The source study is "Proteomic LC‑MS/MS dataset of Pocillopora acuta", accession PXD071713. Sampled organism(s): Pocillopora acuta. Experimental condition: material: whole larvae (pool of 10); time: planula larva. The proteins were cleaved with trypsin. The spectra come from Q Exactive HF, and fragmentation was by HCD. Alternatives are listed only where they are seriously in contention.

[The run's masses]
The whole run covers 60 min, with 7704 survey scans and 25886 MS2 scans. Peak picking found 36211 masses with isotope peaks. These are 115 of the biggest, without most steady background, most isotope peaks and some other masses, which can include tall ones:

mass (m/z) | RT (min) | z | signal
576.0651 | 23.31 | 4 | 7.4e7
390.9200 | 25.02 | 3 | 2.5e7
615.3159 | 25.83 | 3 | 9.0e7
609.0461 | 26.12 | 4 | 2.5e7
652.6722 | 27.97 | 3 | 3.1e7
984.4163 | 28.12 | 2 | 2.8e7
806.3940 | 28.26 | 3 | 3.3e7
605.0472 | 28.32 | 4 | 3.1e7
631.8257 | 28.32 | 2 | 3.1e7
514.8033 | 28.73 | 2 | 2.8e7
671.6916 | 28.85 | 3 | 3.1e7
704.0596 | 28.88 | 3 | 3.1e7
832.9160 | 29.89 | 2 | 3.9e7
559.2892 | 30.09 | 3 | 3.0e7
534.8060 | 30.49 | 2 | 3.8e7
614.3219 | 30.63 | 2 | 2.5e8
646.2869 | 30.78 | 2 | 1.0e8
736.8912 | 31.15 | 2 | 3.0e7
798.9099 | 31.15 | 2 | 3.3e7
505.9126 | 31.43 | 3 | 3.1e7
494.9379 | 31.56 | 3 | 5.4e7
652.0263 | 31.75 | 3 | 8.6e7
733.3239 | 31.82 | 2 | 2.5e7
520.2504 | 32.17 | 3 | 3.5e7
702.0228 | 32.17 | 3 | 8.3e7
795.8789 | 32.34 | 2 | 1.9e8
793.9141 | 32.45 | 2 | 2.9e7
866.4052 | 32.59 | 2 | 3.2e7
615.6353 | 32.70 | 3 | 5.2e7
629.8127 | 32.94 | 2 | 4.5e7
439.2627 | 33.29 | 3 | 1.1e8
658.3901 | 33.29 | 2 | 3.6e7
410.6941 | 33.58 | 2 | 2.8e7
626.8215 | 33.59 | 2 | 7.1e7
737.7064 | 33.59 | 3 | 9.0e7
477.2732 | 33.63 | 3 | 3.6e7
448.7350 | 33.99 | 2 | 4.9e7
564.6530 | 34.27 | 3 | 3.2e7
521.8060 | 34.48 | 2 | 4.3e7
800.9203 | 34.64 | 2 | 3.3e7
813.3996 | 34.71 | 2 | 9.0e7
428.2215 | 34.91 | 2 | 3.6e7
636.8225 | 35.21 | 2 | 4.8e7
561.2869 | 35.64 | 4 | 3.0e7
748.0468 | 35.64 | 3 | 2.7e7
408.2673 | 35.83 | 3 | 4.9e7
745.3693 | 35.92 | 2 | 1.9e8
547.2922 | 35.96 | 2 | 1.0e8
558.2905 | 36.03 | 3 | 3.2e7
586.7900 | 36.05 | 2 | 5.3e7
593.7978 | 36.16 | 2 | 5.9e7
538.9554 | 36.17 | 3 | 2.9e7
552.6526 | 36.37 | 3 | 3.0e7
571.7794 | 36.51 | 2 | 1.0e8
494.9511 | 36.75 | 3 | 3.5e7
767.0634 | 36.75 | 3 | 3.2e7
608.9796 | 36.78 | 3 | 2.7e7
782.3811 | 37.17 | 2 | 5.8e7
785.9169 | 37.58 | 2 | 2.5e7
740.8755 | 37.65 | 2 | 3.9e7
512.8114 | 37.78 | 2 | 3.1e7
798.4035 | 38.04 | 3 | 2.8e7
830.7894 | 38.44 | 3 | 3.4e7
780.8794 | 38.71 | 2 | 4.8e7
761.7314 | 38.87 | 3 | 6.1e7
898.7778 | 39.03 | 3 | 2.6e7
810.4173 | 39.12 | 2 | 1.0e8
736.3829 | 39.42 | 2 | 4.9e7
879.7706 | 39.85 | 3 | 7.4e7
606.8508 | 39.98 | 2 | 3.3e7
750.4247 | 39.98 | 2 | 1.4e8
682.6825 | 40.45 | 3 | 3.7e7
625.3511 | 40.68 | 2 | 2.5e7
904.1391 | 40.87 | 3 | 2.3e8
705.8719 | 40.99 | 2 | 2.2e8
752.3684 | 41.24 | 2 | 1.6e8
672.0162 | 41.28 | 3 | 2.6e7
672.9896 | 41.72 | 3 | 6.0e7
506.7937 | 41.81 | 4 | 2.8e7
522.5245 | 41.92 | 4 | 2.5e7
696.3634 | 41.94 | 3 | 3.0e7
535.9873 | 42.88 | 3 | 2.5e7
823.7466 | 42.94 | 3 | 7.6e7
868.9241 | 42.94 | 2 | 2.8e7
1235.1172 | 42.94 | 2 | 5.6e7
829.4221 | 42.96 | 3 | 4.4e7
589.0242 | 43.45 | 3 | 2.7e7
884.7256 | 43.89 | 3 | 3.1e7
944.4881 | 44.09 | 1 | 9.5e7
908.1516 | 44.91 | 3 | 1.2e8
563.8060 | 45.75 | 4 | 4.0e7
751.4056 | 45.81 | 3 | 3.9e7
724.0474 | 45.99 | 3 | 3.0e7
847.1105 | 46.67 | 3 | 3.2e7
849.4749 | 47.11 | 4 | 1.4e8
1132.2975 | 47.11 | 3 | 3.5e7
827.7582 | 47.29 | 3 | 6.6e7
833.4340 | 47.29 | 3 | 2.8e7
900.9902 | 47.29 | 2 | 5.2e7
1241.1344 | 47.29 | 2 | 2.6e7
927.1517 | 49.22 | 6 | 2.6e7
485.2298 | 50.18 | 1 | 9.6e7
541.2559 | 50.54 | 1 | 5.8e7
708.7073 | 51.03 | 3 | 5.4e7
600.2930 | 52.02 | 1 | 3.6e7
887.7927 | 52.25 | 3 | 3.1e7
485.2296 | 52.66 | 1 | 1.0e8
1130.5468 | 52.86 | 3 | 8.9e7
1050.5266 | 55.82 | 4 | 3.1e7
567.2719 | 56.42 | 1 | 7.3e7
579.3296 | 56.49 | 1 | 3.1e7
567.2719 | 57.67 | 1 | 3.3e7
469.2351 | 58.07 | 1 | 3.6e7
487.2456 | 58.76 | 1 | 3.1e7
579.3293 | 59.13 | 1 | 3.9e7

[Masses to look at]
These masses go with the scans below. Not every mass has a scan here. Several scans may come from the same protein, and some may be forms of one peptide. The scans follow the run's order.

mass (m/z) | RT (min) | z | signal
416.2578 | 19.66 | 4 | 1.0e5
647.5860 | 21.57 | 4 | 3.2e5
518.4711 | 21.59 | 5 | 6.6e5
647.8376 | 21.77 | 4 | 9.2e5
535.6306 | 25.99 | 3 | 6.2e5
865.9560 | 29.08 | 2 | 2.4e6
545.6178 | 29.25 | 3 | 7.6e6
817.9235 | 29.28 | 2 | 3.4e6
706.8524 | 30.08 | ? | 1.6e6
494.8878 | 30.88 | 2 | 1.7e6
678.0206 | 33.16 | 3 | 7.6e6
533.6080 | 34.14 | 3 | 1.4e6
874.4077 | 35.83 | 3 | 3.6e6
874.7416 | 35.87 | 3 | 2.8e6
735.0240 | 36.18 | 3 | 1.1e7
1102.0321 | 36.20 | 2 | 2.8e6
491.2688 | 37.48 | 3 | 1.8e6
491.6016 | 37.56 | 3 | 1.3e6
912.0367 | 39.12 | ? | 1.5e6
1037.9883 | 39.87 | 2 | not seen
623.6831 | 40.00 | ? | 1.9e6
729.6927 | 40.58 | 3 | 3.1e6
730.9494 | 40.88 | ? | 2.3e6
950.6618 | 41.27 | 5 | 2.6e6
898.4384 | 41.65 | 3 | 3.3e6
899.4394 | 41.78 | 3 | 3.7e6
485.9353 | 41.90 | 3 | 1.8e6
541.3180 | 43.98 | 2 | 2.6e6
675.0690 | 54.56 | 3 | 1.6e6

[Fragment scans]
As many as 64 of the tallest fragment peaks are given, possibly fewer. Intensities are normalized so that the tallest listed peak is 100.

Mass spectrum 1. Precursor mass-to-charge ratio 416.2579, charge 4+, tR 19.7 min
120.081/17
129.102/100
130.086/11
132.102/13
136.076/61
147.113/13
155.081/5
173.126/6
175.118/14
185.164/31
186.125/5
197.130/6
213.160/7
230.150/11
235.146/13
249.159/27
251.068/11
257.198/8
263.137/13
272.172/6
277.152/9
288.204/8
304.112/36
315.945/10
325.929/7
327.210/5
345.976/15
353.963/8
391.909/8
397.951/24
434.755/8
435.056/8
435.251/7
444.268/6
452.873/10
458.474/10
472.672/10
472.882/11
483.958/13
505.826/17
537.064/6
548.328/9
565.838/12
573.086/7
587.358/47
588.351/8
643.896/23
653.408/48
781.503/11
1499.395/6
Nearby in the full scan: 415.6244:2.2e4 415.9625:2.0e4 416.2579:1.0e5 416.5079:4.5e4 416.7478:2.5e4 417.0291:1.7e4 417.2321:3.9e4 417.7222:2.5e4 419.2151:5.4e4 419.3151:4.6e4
What it could be:
#1 LVYLYTKKPGKVPR (high, 99%)
Peak labels:
136.08 imm(Y)
175.12 y(1)
185.16 a(2)
186.13 y(3)²⁺
213.16 b(2)
272.17 y(2)
327.21 y(6)²⁺
391.91 y(10)³⁺
483.96 y(12)³⁺
505.83 y(9)²⁺
587.36 y(10)²⁺
643.90 y(11)²⁺
653.41 y(6)
781.50 y(7)

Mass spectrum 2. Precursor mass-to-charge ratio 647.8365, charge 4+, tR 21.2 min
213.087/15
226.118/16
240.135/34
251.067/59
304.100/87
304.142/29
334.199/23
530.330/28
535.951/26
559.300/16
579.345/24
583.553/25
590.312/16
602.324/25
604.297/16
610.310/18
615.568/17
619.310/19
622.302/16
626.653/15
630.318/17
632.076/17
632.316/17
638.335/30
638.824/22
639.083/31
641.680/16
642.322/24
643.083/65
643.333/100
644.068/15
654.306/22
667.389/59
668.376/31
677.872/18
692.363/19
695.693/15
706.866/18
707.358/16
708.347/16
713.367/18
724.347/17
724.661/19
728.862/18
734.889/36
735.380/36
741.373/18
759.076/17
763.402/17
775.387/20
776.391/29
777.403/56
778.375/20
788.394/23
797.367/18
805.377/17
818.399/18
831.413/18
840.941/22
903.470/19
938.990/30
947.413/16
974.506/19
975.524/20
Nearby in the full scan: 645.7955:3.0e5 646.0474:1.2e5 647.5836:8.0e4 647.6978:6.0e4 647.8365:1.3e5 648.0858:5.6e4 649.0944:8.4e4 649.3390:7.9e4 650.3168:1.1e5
What it could be:
#1 EKGSTHAASLHDELTNTKHEILR as its M+1 isotope (fairly high, 90%)
Peak labels:
240.14 b(2)-H2O
334.20 y(5)²⁺
530.33 y(4)
535.95 y(13)³⁺
622.30 b(6)-H2O
643.08 p-H2O⁴⁺
643.33 p-NH3⁴⁺
667.39 y(5)
668.38 y(11)-H2O²⁺
695.69 y(18)³⁺
734.89 y(12)²⁺
777.40 y(21)³⁺
903.47 y(15)²⁺
938.99 y(16)²⁺
974.51 y(17)²⁺

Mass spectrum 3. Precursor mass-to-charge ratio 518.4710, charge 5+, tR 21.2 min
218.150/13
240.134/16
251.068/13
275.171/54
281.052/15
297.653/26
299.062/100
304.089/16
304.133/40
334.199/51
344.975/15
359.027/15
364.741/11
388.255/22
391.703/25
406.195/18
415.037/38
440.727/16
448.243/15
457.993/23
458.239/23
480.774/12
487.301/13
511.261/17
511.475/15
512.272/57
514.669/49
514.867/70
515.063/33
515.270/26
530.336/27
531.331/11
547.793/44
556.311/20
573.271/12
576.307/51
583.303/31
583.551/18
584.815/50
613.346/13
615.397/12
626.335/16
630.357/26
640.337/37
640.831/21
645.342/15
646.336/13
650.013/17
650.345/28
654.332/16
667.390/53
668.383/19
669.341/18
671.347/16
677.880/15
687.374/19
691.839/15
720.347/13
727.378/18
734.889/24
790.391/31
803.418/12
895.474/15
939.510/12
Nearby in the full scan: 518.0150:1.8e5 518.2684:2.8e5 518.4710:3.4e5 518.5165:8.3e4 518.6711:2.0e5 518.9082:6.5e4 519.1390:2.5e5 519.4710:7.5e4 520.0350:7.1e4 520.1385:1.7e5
What it could be:
#1 EKGSTHAASLHDELTNTKHEILR as its M+1 isotope (fairly high, 90%)
Peak labels:
240.13 b(2)-H2O
334.20 y(5)²⁺
514.67 p-H2O⁵⁺
514.87 p-NH3⁵⁺
530.34 y(4)
547.79 y(9)-NH3²⁺
556.31 y(9)²⁺
626.34 y(16)³⁺
650.01 y(17)³⁺
650.35 y(17)³⁺ iso1
667.39 y(5)
668.38 y(11)-H2O²⁺
734.89 y(12)²⁺
803.42 y(13)²⁺

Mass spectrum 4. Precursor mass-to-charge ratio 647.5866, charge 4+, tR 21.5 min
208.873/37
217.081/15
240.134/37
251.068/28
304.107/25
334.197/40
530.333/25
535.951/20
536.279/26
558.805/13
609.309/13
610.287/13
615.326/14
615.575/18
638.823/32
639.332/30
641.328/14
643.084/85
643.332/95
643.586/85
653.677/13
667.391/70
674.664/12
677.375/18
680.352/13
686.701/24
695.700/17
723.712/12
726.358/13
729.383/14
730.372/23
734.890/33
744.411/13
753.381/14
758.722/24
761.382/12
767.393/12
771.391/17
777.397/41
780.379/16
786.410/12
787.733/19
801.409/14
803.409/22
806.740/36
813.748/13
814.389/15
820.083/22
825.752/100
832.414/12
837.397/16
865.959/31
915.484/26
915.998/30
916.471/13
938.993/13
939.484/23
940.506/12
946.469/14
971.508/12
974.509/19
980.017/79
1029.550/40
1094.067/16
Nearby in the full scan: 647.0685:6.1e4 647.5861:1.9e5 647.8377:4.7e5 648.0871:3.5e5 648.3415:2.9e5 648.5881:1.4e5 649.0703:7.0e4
What it could be:
#1 EKGSTHAASLHDELTNTKHEILR (high, 99%)
Peak labels:
240.13 b(2)-H2O
334.20 y(5)²⁺
530.33 y(4)
535.95 y(13)³⁺
615.33 y(22)⁴⁺
615.58 y(22)⁴⁺ iso1
643.08 p-H2O⁴⁺
643.33 p-NH3⁴⁺
643.59 p-NH3⁴⁺ iso1
667.39 y(5)
677.38 y(11)²⁺
695.70 y(18)³⁺
729.38 y(19)³⁺
734.89 y(12)²⁺
767.39 b(21)³⁺
777.40 y(21)³⁺
780.38 b(15)-H2O²⁺
803.41 y(13)²⁺
820.08 y(22)³⁺
837.40 b(16)-H2O²⁺
938.99 y(16)²⁺
974.51 y(17)²⁺

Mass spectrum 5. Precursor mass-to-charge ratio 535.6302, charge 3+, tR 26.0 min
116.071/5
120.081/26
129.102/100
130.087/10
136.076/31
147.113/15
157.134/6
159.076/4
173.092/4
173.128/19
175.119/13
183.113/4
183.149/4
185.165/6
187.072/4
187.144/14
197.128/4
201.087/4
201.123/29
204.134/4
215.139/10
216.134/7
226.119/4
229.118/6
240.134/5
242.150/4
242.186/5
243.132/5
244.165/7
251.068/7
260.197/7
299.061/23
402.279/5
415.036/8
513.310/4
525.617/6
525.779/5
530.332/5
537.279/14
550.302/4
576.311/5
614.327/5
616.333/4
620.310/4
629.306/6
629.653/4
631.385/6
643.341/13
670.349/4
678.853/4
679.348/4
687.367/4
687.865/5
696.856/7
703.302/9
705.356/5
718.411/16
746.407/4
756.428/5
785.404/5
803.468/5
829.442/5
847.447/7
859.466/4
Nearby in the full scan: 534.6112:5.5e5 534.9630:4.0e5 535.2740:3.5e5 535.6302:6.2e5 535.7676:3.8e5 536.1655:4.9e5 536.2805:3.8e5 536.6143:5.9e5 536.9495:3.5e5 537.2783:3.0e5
What it could be:
#1 SKLQADLESTQAALK as its M+2 isotope (high, 99%)
Peak labels:
129.10 y(1)-H2O
130.09 y(1)-NH3
147.11 y(1)
216.13 b(2)
242.19 y(2)-H2O
260.20 y(2)
513.31 y(5)-NH3
530.33 y(5)
537.28 b(10)²⁺
631.39 y(6)
643.34 b(6)
718.41 y(7)
756.43 b(7)
829.44 y(8)-H2O
847.45 y(8)

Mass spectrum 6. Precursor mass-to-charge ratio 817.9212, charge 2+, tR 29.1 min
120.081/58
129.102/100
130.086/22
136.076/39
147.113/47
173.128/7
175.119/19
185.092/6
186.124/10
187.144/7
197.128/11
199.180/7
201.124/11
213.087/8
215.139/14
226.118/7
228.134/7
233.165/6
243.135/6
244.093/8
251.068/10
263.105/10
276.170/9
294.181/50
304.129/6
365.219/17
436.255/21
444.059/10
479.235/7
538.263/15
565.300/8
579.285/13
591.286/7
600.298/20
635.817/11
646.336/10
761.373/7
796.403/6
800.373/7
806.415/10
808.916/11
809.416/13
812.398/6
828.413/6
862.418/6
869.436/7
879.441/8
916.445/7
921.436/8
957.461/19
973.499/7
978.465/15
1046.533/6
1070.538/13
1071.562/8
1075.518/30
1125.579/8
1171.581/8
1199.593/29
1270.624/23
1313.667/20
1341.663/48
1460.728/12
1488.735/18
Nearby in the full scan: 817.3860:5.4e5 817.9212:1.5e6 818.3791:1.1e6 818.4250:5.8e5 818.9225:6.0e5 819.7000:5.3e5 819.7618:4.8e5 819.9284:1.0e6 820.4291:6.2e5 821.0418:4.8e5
What it could be:
#1 LTEAQREEIEAAFK (high, 99%)
Peak labels:
120.08 imm(F)
129.10 y(1)-H2O
130.09 y(1)-NH3
147.11 y(1)
187.14 a(2)
197.13 b(2)-H2O
215.14 b(2)
243.14 internal-EI
276.17 y(2)-H2O
294.18 y(2)
365.22 y(3)
436.26 y(4)
479.24 b(8)²⁺
565.30 y(5)
600.30 b(10)²⁺
635.82 b(11)²⁺
646.34 y(11)²⁺
761.37 y(13)²⁺
808.92 p-H2O²⁺
809.42 p-NH3²⁺
828.41 b(7)
957.46 b(8)
1070.54 b(9)
1199.59 b(10)
1270.62 b(11)
1313.67 a(12)
1341.66 b(12)
1460.73 a(13)
1488.74 b(13)

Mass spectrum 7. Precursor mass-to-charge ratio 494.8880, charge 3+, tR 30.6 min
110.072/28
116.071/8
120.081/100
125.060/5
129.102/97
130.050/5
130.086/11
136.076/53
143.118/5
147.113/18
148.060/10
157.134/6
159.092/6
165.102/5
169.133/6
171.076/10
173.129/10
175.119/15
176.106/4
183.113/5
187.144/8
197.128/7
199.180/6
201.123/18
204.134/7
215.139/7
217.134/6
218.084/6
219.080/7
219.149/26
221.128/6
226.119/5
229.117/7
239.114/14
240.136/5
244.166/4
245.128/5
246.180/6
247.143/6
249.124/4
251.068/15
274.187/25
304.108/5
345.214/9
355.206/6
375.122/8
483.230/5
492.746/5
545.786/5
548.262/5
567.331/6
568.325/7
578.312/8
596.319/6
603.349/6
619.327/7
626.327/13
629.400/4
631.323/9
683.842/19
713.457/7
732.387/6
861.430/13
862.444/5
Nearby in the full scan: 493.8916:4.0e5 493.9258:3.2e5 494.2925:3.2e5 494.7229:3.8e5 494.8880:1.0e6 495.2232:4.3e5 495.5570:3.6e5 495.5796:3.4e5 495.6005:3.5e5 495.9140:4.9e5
What it could be: not identified

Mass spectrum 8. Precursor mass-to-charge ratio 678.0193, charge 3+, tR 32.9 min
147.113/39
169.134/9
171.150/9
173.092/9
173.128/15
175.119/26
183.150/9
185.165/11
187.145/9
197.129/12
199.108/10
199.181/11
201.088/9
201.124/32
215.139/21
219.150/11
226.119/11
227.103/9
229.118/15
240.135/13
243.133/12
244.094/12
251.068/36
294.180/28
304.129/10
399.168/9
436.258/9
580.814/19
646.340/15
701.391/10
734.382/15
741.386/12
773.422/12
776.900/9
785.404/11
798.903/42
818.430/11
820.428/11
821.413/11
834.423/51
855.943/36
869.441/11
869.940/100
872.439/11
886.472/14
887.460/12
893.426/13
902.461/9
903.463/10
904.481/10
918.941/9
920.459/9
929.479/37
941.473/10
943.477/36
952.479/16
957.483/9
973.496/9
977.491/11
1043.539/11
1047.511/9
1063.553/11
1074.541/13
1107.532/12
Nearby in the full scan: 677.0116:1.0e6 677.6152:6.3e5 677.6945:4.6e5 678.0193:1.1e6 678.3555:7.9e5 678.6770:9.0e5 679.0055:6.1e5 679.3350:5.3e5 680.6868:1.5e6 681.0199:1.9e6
Compared with scan 6, this peptide measures about 397.21 Da heavier. The peaks in common include that scan's y(1), y(2), y(4) and y(11)²⁺. Shifted by that mass, divided by the ion's charge: that scan's b(10)²⁺ to 798.90 (b(13)²⁺ here), b(11)²⁺ to 834.42 (b(14)²⁺ here).
What it could be:
#1 [Acetyl]-AQRLTEAQREEIEAAFK (fairly high, 90%)
Peak labels:
147.11 y(1)
294.18 y(2)
436.26 y(4)
646.34 y(11)²⁺
734.38 b(12)²⁺
741.39 b(6)
798.90 b(13)²⁺
834.42 b(14)²⁺
869.94 b(15)²⁺
887.46 y(15)-NH3²⁺
943.48 b(16)²⁺

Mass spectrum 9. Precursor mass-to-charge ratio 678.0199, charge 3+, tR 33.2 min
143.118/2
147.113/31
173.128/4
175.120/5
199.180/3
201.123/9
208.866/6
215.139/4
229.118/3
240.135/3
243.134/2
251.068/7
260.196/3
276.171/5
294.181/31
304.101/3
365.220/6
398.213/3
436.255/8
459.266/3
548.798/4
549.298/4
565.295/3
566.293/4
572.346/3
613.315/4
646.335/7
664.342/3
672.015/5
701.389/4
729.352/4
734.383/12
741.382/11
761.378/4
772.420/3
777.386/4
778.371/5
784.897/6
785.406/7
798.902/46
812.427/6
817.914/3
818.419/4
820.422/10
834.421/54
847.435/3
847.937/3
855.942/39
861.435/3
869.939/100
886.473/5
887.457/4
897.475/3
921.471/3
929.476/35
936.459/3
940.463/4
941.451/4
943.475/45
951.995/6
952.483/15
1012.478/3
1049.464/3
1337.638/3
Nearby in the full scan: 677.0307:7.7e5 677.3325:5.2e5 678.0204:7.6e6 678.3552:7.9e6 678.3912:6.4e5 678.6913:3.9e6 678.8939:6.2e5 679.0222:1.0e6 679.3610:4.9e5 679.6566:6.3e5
Same precursor as scan 8 and at about the same time. Shared peaks include that scan's b(13)²⁺, b(14)²⁺, b(15)²⁺, b(16)²⁺, y(1), y(2), y(4) and y(11)²⁺.
What it could be:
#1 [Acetyl]-AQRLTEAQREEIEAAFK (high, 99%)
Peak labels:
147.11 y(1)
215.14 internal-LT
243.13 internal-EI
276.17 y(2)-H2O
294.18 y(2)
365.22 y(3)
398.21 b(3)
436.26 y(4)
548.80 b(9)²⁺
549.30 b(9)²⁺ iso1
565.30 y(5)
613.32 b(10)²⁺
646.34 y(11)²⁺
672.02 p-H2O³⁺
734.38 b(12)²⁺
741.38 b(6)
761.38 y(13)²⁺
798.90 b(13)²⁺
812.43 b(7)
817.91 y(14)²⁺
818.42 y(14)²⁺ iso1
834.42 b(14)²⁺
861.44 b(15)-NH3²⁺
869.94 b(15)²⁺
887.46 y(15)-NH3²⁺
936.46 y(8)
943.48 b(16)²⁺
1337.64 b(11)-NH3

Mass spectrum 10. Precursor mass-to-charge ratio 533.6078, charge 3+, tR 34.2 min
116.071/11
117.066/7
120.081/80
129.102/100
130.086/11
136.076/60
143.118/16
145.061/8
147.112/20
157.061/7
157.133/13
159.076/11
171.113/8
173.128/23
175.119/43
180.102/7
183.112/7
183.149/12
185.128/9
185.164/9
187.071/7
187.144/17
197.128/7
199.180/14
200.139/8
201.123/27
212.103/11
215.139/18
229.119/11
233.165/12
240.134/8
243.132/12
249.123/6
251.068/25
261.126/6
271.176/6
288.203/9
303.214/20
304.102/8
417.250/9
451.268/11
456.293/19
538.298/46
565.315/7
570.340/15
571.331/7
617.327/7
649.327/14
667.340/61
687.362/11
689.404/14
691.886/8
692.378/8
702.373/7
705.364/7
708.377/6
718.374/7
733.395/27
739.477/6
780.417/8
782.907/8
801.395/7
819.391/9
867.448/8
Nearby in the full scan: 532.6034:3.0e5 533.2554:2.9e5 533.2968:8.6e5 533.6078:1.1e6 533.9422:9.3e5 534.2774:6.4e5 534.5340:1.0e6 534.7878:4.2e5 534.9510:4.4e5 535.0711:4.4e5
What it could be:
#1 IM[Oxidation]KDLDSLESYLR (high, 99%)
Peak labels:
136.08 imm(Y)
175.12 y(1)
197.13 b(2)-CH4SO
261.13 b(2)
271.18 y(2)-NH3
288.20 y(2)
451.27 y(3)
538.30 y(4)
617.33 b(5)
649.33 y(5)-H2O
667.34 y(5)
780.42 y(6)
819.39 b(7)
867.45 y(7)

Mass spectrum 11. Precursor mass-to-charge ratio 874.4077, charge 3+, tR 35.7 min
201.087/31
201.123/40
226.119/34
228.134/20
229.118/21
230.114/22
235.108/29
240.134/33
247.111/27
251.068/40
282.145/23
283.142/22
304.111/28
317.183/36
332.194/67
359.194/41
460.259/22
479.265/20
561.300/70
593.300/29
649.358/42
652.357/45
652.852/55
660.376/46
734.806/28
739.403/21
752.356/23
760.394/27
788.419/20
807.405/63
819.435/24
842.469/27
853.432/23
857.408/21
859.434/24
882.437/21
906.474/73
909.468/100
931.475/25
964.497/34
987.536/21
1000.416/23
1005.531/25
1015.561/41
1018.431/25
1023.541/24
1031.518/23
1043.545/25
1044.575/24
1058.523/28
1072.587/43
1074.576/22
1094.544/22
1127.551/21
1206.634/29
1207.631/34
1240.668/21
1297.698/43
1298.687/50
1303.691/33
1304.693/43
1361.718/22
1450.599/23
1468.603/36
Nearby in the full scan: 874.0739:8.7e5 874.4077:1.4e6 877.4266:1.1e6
What it could be:
#1 EADTDSDGKVSYAEFVVM[Oxidation]VTQKGQ as its M+1 isotope (fairly high, 90%)
Peak labels:
201.09 b(2)
332.19 y(3)
460.26 y(4)
561.30 y(5)
660.38 y(6)
734.81 b(14)²⁺
807.41 y(7)
842.47 y(8)-CH4SO
906.47 y(8)
987.54 y(9)-H2O
1000.42 b(10)-H2O
1005.53 y(9)
1018.43 b(10)
1450.60 b(14)-H2O
1468.60 b(14)

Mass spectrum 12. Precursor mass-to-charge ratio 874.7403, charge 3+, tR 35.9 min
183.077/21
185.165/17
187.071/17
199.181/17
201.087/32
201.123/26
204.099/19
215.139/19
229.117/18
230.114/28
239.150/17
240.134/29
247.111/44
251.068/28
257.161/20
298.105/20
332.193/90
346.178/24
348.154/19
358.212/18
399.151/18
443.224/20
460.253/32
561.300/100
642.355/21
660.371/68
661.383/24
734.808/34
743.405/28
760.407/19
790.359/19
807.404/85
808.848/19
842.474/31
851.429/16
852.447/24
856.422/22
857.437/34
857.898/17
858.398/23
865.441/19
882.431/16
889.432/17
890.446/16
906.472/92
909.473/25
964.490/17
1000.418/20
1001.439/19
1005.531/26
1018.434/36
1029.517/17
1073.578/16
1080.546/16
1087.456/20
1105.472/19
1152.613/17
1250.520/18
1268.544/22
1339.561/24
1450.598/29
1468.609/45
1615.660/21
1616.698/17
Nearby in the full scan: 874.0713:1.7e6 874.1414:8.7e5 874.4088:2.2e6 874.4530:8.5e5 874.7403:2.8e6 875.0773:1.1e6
What it could be:
#1 EADTDSDGKVSYAEFVVM[Oxidation]VTQKGQ as its M+2 isotope (high, 99%)
Peak labels:
183.08 b(2)-H2O
187.07 y(2)-NH3
201.09 b(2)
201.12 internal-VT
204.10 y(2)
230.11 internal-TQ
247.11 internal-VM[Oxidation]
257.16 internal-QK
298.11 b(3)-H2O
332.19 y(3)
346.18 internal-VVM[Oxidation]
348.15 internal-AEF
358.21 internal-TQK
399.15 b(4)-H2O
443.22 y(4)-NH3
460.25 y(4)
561.30 y(5)
642.36 y(6)-H2O
660.37 y(6)
734.81 b(14)²⁺
743.41 y(7)-CH4SO
807.40 y(7)
842.47 y(8)-CH4SO
851.43 y(15)²⁺
906.47 y(8)
1000.42 b(10)-H2O
1005.53 y(9)
1018.43 b(10)
1087.46 b(11)-H2O
1105.47 b(11)
1152.61 y(10)
1250.52 b(12)-H2O
1268.54 b(12)
1339.56 b(13)
1450.60 b(14)-H2O
1468.61 b(14)
1615.66 b(15)

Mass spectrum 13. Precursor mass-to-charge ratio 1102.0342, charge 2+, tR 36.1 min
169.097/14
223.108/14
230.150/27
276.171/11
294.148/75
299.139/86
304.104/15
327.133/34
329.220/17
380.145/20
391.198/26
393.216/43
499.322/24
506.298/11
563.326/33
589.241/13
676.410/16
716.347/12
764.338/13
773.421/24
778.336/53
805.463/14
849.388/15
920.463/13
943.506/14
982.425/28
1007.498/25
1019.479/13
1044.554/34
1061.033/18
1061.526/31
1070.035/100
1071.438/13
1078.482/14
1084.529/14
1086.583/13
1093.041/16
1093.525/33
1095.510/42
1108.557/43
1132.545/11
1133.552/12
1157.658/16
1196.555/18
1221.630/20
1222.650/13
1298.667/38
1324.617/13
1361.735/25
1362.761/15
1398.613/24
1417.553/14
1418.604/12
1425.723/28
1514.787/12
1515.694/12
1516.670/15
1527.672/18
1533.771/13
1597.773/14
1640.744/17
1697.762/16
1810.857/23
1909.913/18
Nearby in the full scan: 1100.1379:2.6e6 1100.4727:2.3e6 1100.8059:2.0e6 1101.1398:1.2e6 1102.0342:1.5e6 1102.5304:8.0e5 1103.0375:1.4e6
What it could be:
#1 KFDTNGDGFITSDELGLVM[Oxidation]K (high, 99%)
Peak labels:
230.15 y(2)-CH4SO
276.17 b(2)
294.15 y(2)
329.22 y(3)-CH4SO
391.20 b(3)
393.22 y(3)
499.32 y(5)-CH4SO
506.30 y(4)
563.33 y(5)
676.41 y(6)
764.34 b(14)²⁺
778.34 b(7)
849.39 b(16)²⁺
920.46 y(8)
943.51 y(9)-CH4SO
982.43 b(9)
1007.50 y(9)
1044.55 y(10)-CH4SO
1070.04 p-CH4SO²⁺
1078.48 b(10)-NH3
1093.04 p-H2O²⁺
1093.53 p-NH3²⁺
1095.51 b(10)
1108.56 y(10)
1196.56 b(11)
1221.63 y(11)
1361.74 y(13)-CH4SO
1398.61 b(13)
1425.72 y(13)
1527.67 b(14)
1533.77 y(15)-CH4SO
1597.77 y(15)
1640.74 b(15)
1697.76 b(16)
1810.86 b(17)
1909.91 b(18)

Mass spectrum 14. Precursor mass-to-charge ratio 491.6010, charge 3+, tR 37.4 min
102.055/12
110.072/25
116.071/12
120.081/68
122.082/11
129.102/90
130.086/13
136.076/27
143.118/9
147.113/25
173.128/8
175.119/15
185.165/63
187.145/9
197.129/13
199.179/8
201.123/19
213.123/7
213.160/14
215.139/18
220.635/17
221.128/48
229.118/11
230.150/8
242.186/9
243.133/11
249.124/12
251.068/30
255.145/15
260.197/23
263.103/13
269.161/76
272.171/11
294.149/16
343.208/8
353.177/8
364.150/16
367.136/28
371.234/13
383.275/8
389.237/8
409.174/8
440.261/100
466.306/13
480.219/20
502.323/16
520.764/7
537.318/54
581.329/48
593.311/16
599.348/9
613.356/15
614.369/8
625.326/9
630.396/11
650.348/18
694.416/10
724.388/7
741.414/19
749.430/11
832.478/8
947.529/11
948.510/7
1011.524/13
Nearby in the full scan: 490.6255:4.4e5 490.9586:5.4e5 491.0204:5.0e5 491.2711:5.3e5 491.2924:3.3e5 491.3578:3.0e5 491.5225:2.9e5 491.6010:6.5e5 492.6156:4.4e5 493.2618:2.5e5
What it could be:
#1 VITFDFVIKDM[Oxidation]K as its M+1 isotope (fairly high, 95%)
Peak labels:
120.08 imm(F)
129.10 y(1)-H2O
130.09 y(1)-NH3
147.11 y(1)
185.17 a(2)
213.16 b(2)
230.15 y(2)-CH4SO
294.15 y(2)
409.17 y(3)
650.35 y(5)
749.43 y(6)
1011.52 y(8)

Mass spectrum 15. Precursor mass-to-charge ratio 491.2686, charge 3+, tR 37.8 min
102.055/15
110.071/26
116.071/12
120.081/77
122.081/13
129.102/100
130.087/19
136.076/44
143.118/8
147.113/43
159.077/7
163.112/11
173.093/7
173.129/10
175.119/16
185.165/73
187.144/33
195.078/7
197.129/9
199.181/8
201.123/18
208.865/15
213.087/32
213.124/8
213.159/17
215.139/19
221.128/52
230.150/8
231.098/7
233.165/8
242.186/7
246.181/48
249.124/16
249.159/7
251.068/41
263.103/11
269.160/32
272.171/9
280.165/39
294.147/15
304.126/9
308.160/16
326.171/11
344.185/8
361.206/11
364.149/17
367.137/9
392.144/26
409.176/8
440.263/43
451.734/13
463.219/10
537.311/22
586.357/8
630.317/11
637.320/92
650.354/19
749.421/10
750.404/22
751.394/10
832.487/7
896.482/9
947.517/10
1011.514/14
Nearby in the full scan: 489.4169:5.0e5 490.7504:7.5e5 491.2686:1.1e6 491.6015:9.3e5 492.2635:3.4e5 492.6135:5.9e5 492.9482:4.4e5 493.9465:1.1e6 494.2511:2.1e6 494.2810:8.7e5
What it could be:
#1 VITFDFVIKDM[Oxidation]K (high, 99%)
Peak labels:
120.08 imm(F)
129.10 y(1)-H2O
130.09 y(1)-NH3
147.11 y(1)
185.17 a(2)
213.16 b(2)
230.15 y(2)-CH4SO
294.15 y(2)
364.15 internal-TFD
392.14 y(3)-NH3
409.18 y(3)
586.36 y(5)-CH4SO
630.32 y(10)²⁺
650.35 y(5)
749.42 y(6)
832.49 y(7)-CH4SO
896.48 y(7)
947.52 y(8)-CH4SO
1011.51 y(8)

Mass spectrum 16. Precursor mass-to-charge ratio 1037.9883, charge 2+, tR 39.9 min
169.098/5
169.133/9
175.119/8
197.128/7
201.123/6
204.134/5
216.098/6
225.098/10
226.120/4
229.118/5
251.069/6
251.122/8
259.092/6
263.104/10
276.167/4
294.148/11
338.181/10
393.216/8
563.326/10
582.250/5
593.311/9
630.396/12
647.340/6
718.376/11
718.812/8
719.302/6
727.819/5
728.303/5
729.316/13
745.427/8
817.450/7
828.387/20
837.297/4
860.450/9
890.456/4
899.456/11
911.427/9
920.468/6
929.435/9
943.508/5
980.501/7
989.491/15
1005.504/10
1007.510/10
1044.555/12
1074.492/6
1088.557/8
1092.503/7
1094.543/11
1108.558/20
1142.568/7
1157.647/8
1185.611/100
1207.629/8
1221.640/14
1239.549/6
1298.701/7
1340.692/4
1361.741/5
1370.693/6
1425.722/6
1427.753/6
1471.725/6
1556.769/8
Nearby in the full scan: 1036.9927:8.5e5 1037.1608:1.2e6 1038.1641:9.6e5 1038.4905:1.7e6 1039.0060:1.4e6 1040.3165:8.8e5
Against scan 13, this peptide measures about 128.09 Da lighter. The peaks in common include that scan's y(2), y(3), y(5), y(8), y(9), y(10), y(11) and y(13). Moved by the same mass: scan 13's b(3) to 263.10 (b(2) here).
What it could be:
#1 FDTNGDGFITSDELGLVM[Oxidation]K (high, 99%)
Peak labels:
263.10 b(2)
294.15 y(2)
393.22 y(3)
563.33 y(5)
837.30 b(8)-NH3
920.47 y(8)
943.51 y(9)-CH4SO
989.49 y(9)-H2O
1007.51 y(9)
1044.56 y(10)-CH4SO
1108.56 y(10)
1157.65 y(11)-CH4SO
1221.64 y(11)
1425.72 y(13)

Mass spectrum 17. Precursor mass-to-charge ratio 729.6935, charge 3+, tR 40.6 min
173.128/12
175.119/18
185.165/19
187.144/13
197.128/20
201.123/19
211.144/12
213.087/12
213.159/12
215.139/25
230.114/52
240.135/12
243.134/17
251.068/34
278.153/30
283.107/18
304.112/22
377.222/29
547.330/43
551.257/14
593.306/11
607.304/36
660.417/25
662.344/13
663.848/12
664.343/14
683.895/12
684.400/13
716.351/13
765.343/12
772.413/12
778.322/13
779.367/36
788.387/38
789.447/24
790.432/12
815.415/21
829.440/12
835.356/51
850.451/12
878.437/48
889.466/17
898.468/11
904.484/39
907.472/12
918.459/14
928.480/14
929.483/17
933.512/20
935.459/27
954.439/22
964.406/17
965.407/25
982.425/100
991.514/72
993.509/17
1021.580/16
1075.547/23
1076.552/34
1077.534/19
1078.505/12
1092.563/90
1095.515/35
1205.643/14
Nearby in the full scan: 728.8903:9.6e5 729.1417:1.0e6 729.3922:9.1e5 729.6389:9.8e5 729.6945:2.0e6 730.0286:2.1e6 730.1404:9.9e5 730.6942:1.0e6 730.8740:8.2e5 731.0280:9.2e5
Against scan 13, the neutral mass is about 16.00 Da lighter. Recurring here: scan 13's b(9) and b(10). Shifted by that mass: that scan's y(2) to 278.15, y(3) to 377.22, y(5) to 547.33, y(6) to 660.42, y(8) to 904.48.
What it could be:
#1 KFDTNGDGFITSDELGLVMK (high, 99%)
Peak labels:
185.17 internal-LV-CO
187.14 internal-IT-CO
197.13 internal-IT-H2O
213.16 internal-LV
215.14 internal-IT
243.13 internal-EL
278.15 y(2)
304.11 internal-TSD
377.22 y(3)
547.33 y(5)
660.42 y(6)
789.45 y(7)
835.36 b(8)
904.48 y(8)
954.44 a(9)
964.41 b(9)-H2O
965.41 b(9)-NH3
982.43 b(9)
991.51 y(9)
1075.55 y(10)-NH3
1092.56 y(10)
1095.52 b(10)
1205.64 y(11)

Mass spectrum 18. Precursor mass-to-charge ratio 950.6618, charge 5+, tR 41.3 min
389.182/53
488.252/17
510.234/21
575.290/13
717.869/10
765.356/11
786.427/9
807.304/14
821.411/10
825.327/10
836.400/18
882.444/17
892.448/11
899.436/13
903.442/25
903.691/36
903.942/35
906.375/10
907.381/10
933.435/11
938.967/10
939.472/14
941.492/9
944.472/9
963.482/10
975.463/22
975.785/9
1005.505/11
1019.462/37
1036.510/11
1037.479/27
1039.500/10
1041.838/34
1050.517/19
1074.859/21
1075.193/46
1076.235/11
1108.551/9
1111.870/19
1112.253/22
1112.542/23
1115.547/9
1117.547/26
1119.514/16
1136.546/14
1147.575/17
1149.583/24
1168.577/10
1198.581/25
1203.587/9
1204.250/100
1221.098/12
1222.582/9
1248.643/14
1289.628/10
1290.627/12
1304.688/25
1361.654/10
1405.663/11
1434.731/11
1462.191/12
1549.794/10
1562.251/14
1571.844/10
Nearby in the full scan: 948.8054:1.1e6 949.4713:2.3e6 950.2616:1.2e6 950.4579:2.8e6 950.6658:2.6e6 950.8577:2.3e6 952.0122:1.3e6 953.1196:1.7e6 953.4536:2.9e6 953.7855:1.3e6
What it could be: no reliable match

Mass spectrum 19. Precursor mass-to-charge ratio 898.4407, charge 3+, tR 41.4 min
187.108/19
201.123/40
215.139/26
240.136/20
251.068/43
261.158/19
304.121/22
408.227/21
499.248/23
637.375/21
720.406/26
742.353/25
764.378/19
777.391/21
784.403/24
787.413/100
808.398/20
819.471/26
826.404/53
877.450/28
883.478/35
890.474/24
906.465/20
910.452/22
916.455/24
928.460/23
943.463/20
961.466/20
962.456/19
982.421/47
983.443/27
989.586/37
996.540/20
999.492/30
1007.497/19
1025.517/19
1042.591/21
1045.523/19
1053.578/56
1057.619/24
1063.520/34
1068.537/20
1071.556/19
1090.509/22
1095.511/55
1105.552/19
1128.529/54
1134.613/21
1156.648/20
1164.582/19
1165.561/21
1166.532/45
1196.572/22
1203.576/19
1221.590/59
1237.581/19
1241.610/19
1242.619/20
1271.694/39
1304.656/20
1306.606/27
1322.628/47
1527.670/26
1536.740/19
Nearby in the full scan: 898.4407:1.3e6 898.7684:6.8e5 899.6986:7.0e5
Against scan 13, the neutral mass is about 490.25 Da heavier. The peaks in common include scan 13's b(9), b(10), b(11) and b(14). Moved by the same mass: scan 13's y(2) to 784.40 (y(7) here), y(3) to 883.48 (y(8) here), y(4) to 996.54 (y(9) here), y(5) to 1053.58 (y(10) here).
What it could be:
#1 KFDTNGDGFITSDELGLVM[Oxidation]KTFGGK (fairly high, 90%)
Peak labels:
187.11 y(2)-NH3
261.16 y(3)
408.23 y(4)
637.38 y(6)
720.41 y(7)-CH4SO
784.40 y(7)
883.48 y(8)
982.42 b(9)
989.59 y(10)-CH4SO
996.54 y(9)
1007.50 y(19)-NH3²⁺
1053.58 y(10)
1095.51 b(10)
1196.57 b(11)
1527.67 b(14)

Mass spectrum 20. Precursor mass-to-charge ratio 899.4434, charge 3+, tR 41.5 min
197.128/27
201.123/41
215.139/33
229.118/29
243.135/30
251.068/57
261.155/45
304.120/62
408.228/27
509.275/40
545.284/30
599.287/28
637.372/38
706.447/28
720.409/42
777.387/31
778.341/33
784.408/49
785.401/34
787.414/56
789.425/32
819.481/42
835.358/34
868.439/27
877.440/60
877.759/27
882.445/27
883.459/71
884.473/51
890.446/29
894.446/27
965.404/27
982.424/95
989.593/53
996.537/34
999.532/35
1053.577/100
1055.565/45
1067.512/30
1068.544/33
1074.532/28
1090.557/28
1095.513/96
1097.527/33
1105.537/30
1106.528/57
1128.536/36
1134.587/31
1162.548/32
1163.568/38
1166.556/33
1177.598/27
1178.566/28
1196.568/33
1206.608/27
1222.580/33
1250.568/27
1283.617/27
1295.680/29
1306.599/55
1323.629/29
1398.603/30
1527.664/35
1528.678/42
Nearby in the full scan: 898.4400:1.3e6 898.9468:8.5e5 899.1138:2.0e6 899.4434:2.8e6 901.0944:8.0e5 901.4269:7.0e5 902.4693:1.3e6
What it could be:
#1 KFDTNGDGFITSDELGLVM[Oxidation]KTFGGK as its M+3 isotope (high, 99%)
Peak labels:
261.16 y(3)
408.23 y(4)
509.28 y(5)
637.37 y(6)
720.41 y(7)-CH4SO
778.34 b(7)
784.41 y(7)
835.36 b(8)
883.46 y(8)
965.40 b(9)-NH3
982.42 b(9)
996.54 y(9)
1053.58 y(10)
1067.51 a(10)
1095.51 b(10)
1178.57 b(11)-H2O
1196.57 b(11)
1295.68 y(12)
1398.60 b(13)
1527.66 b(14)
1528.68 b(14) iso1

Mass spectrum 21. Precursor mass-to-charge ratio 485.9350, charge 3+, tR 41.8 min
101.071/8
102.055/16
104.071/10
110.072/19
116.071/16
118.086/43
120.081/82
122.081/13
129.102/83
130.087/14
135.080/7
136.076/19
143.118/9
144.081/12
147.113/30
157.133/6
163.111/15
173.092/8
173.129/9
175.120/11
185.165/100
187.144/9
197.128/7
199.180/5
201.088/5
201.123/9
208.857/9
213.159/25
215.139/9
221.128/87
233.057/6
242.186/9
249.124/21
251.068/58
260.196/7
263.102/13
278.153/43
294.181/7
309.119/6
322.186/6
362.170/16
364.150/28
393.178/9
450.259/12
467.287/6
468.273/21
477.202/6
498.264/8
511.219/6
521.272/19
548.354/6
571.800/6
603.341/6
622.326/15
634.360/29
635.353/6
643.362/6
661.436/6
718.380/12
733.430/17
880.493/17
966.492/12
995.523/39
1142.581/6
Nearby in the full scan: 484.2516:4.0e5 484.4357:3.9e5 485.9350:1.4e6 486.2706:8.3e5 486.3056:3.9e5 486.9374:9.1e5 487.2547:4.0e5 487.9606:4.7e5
Against scan 15, the neutral mass is about 16.00 Da lighter. The peaks in common include that scan's b(2) and y(1). Shifted by that mass: scan 15's y(2) to 278.15, y(3) to 393.18, y(5) to 634.36, y(6) to 733.43, y(7) to 880.49.
What it could be:
#1 VITFDFVIKDMK (high, 99%)
Peak labels:
120.08 imm(F)
129.10 y(1)-H2O
130.09 y(1)-NH3
147.11 y(1)
185.17 a(2)
213.16 b(2)
278.15 y(2)
362.17 internal-DFV
364.15 internal-TFD
393.18 y(3)
498.26 y(8)²⁺
511.22 internal-TFDF
521.27 y(4)
571.80 y(9)²⁺
622.33 y(10)²⁺
634.36 y(5)
733.43 y(6)
880.49 y(7)
995.52 y(8)
1142.58 y(9)

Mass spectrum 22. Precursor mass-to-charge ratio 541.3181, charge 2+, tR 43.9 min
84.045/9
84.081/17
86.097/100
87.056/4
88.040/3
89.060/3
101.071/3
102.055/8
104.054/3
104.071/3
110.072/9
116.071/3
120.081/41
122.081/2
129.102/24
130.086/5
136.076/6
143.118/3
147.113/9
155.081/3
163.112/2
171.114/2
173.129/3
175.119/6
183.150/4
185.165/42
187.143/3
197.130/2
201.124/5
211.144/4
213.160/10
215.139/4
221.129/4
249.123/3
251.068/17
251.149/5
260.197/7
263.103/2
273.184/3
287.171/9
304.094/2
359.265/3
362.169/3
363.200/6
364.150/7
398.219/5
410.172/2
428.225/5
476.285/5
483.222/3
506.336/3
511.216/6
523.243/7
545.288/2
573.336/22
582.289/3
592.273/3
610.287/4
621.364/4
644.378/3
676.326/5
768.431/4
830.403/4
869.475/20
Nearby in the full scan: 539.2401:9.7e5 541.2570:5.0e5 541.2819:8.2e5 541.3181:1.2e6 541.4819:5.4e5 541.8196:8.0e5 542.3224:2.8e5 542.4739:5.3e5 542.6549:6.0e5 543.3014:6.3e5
Against scan 21, the neutral mass is about 374.16 Da lighter. Recurring here: that scan's b(2) and y(1). Moved by the same mass: scan 21's y(5) to 260.20 (y(2) here), y(6) to 359.27 (y(3) here), y(7) to 506.34 (y(4) here), y(8) to 621.36 (y(5) here), y(9) to 768.43 (y(6) here).
What it could be:
#1 VITFDFVIK (high, 99%)
Peak labels:
84.08 imm(K-NH3)
86.10 imm(L/I)
88.04 imm(D)
120.08 imm(F)
129.10 y(1)-H2O
130.09 y(1)-NH3
147.11 y(1)
185.17 a(2)
187.14 internal-IT-CO
197.13 internal-IT-H2O
213.16 b(2)
215.14 internal-IT
221.13 internal-TF-CO
249.12 internal-TF
260.20 y(2)
263.10 internal-FD
359.27 y(3)
362.17 internal-DFV
364.15 internal-TFD
410.17 internal-FDF
506.34 y(4)
511.22 internal-TFDF
621.36 y(5)
768.43 y(6)
869.48 y(7)

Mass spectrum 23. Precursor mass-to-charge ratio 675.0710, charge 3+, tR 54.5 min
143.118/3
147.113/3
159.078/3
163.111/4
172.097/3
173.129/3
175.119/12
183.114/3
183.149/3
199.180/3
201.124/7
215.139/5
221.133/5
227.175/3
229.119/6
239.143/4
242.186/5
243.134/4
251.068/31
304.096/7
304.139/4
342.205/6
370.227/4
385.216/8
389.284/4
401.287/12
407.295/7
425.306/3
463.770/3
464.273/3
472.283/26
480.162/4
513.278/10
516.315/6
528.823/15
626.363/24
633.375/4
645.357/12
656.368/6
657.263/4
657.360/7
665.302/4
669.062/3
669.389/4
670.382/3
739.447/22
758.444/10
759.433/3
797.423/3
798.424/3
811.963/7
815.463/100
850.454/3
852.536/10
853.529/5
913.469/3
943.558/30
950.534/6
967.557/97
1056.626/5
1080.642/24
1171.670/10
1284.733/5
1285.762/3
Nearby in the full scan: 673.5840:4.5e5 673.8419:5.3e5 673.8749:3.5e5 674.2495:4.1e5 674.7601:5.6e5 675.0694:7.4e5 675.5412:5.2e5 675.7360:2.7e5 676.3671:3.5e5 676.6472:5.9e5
What it could be:
#1 RLDQILLDIKGLEDIIR (low, 50%)
#2 RLDQILLDIKGLEDLIR (low, 50%)
Peak labels (first sequence):
175.12 y(1)
199.18 internal-IL-CO
201.12 internal-LD-CO
215.14 internal-LE-CO
227.18 internal-IL
229.12 internal-LD
242.19 internal-IK
243.13 internal-LE
342.21 internal-LLD
370.23 b(6)²⁺
385.22 b(3)
401.29 y(3)
463.77 y(8)-NH3²⁺
464.27 y(8)-NH3²⁺ iso1
472.28 y(8)²⁺
513.28 b(4)
516.32 y(4)
528.82 y(9)²⁺
626.36 b(5)
645.36 y(5)
669.06 p-H2O³⁺
669.39 p-NH3³⁺
739.45 b(6)
758.44 y(6)
811.96 b(14)²⁺
815.46 y(7)
852.54 b(7)
943.56 y(8)
950.53 b(8)-NH3
967.56 b(8)
1080.64 b(9)
1171.67 y(10)

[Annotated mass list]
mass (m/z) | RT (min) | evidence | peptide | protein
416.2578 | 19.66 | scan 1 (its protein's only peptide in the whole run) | LVYLYTKKPGKVPR | Large ribosomal subunit protein eL34 (A0AAU9X9M0) (rests on one peptide)
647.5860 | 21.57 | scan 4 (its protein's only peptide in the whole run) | EKGSTHAASLHDELTNTKHEILR | Leucine zipper transcription factor-like protein 1 (A0A3M6U101) (rests on one peptide)
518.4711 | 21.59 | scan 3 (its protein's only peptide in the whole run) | EKGSTHAASLHDELTNTKHEILR as its M+1 isotope | Leucine zipper transcription factor-like protein 1 (A0A3M6U101) (rests on one peptide)
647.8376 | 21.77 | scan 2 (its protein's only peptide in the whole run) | EKGSTHAASLHDELTNTKHEILR as its M+1 isotope | Leucine zipper transcription factor-like protein 1 (A0A3M6U101) (rests on one peptide)
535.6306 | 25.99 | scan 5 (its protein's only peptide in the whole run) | SKLQADLESTQAALK as its M+2 isotope | Leucine zipper transcription factor-like protein 1 (A0A3M6U101) (rests on one peptide)
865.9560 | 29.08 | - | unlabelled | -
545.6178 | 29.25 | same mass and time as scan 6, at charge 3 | LTEAQREEIEAAFK | EF-hand domain-containing protein (A0A3M6TPH9)
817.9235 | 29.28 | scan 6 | LTEAQREEIEAAFK | EF-hand domain-containing protein (A0A3M6TPH9)
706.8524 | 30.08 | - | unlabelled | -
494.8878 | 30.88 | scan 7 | unlabelled | -
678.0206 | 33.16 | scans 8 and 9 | [Acetyl]-AQRLTEAQREEIEAAFK | EF-hand domain-containing protein (A0A3M6TPH9)
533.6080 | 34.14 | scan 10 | IM[Oxidation]KDLDSLESYLR | HYR domain-containing protein (A0A3M6TRM7)
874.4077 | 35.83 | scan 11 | EADTDSDGKVSYAEFVVM[Oxidation]VTQKGQ as its M+1 isotope | EF-hand domain-containing protein (A0A3M6TPH9)
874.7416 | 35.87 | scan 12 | EADTDSDGKVSYAEFVVM[Oxidation]VTQKGQ as its M+2 isotope | EF-hand domain-containing protein (A0A3M6TPH9)
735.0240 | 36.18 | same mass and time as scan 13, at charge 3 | KFDTNGDGFITSDELGLVM[Oxidation]K | EF-hand domain-containing protein (A0A3M6TPH9)
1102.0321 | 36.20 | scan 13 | KFDTNGDGFITSDELGLVM[Oxidation]K | EF-hand domain-containing protein (A0A3M6TPH9)
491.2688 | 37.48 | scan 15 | VITFDFVIKDM[Oxidation]K | HYR domain-containing protein (A0A3M6TRM7)
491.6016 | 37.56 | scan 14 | VITFDFVIKDM[Oxidation]K as its M+1 isotope | HYR domain-containing protein (A0A3M6TRM7)
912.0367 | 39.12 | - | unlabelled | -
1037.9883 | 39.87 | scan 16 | FDTNGDGFITSDELGLVM[Oxidation]K | EF-hand domain-containing protein (A0A3M6TPH9)
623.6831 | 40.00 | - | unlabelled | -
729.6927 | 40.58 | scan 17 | KFDTNGDGFITSDELGLVMK | EF-hand domain-containing protein (A0A3M6TPH9)
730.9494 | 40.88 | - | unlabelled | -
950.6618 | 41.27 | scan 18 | unlabelled | -
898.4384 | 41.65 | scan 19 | KFDTNGDGFITSDELGLVM[Oxidation]KTFGGK | EF-hand domain-containing protein (A0A3M6TPH9)
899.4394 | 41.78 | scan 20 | KFDTNGDGFITSDELGLVM[Oxidation]KTFGGK as its M+3 isotope | EF-hand domain-containing protein (A0A3M6TPH9)
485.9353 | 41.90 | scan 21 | VITFDFVIKDMK | HYR domain-containing protein (A0A3M6TRM7)
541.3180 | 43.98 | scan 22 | VITFDFVIK | HYR domain-containing protein (A0A3M6TRM7)
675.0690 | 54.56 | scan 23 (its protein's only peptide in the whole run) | RLDQILLDIKGLEDIIR (I or L uncertain) | WW domain-containing protein (A0A3M6UMD9) (rests on one peptide)

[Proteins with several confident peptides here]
- Scans 2, 3, 4 and 5: 2 peptides of Leucine zipper transcription factor-like protein 1 (pdam_00012661, A0A3M6U101, Pocillopora damicornis). These scans cover residues 186-200 and 231-253 of its 303 residues.
- Scans 6, 8, 9, 11, 12, 13, 16, 17, 19 and 20: 6 peptides of EF-hand domain-containing protein (pdam_00014567, A0A3M6TPH9, Pocillopora damicornis). These scans cover residues 2-18, 92-116 and 129-152 of its 152 residues.
- Scans 10, 14, 15, 21 and 22: 3 peptides of HYR domain-containing protein (pdam_00019810, A0A3M6TRM7, Pocillopora damicornis). These scans cover residues 771-782 and 797-809 of its 957 residues.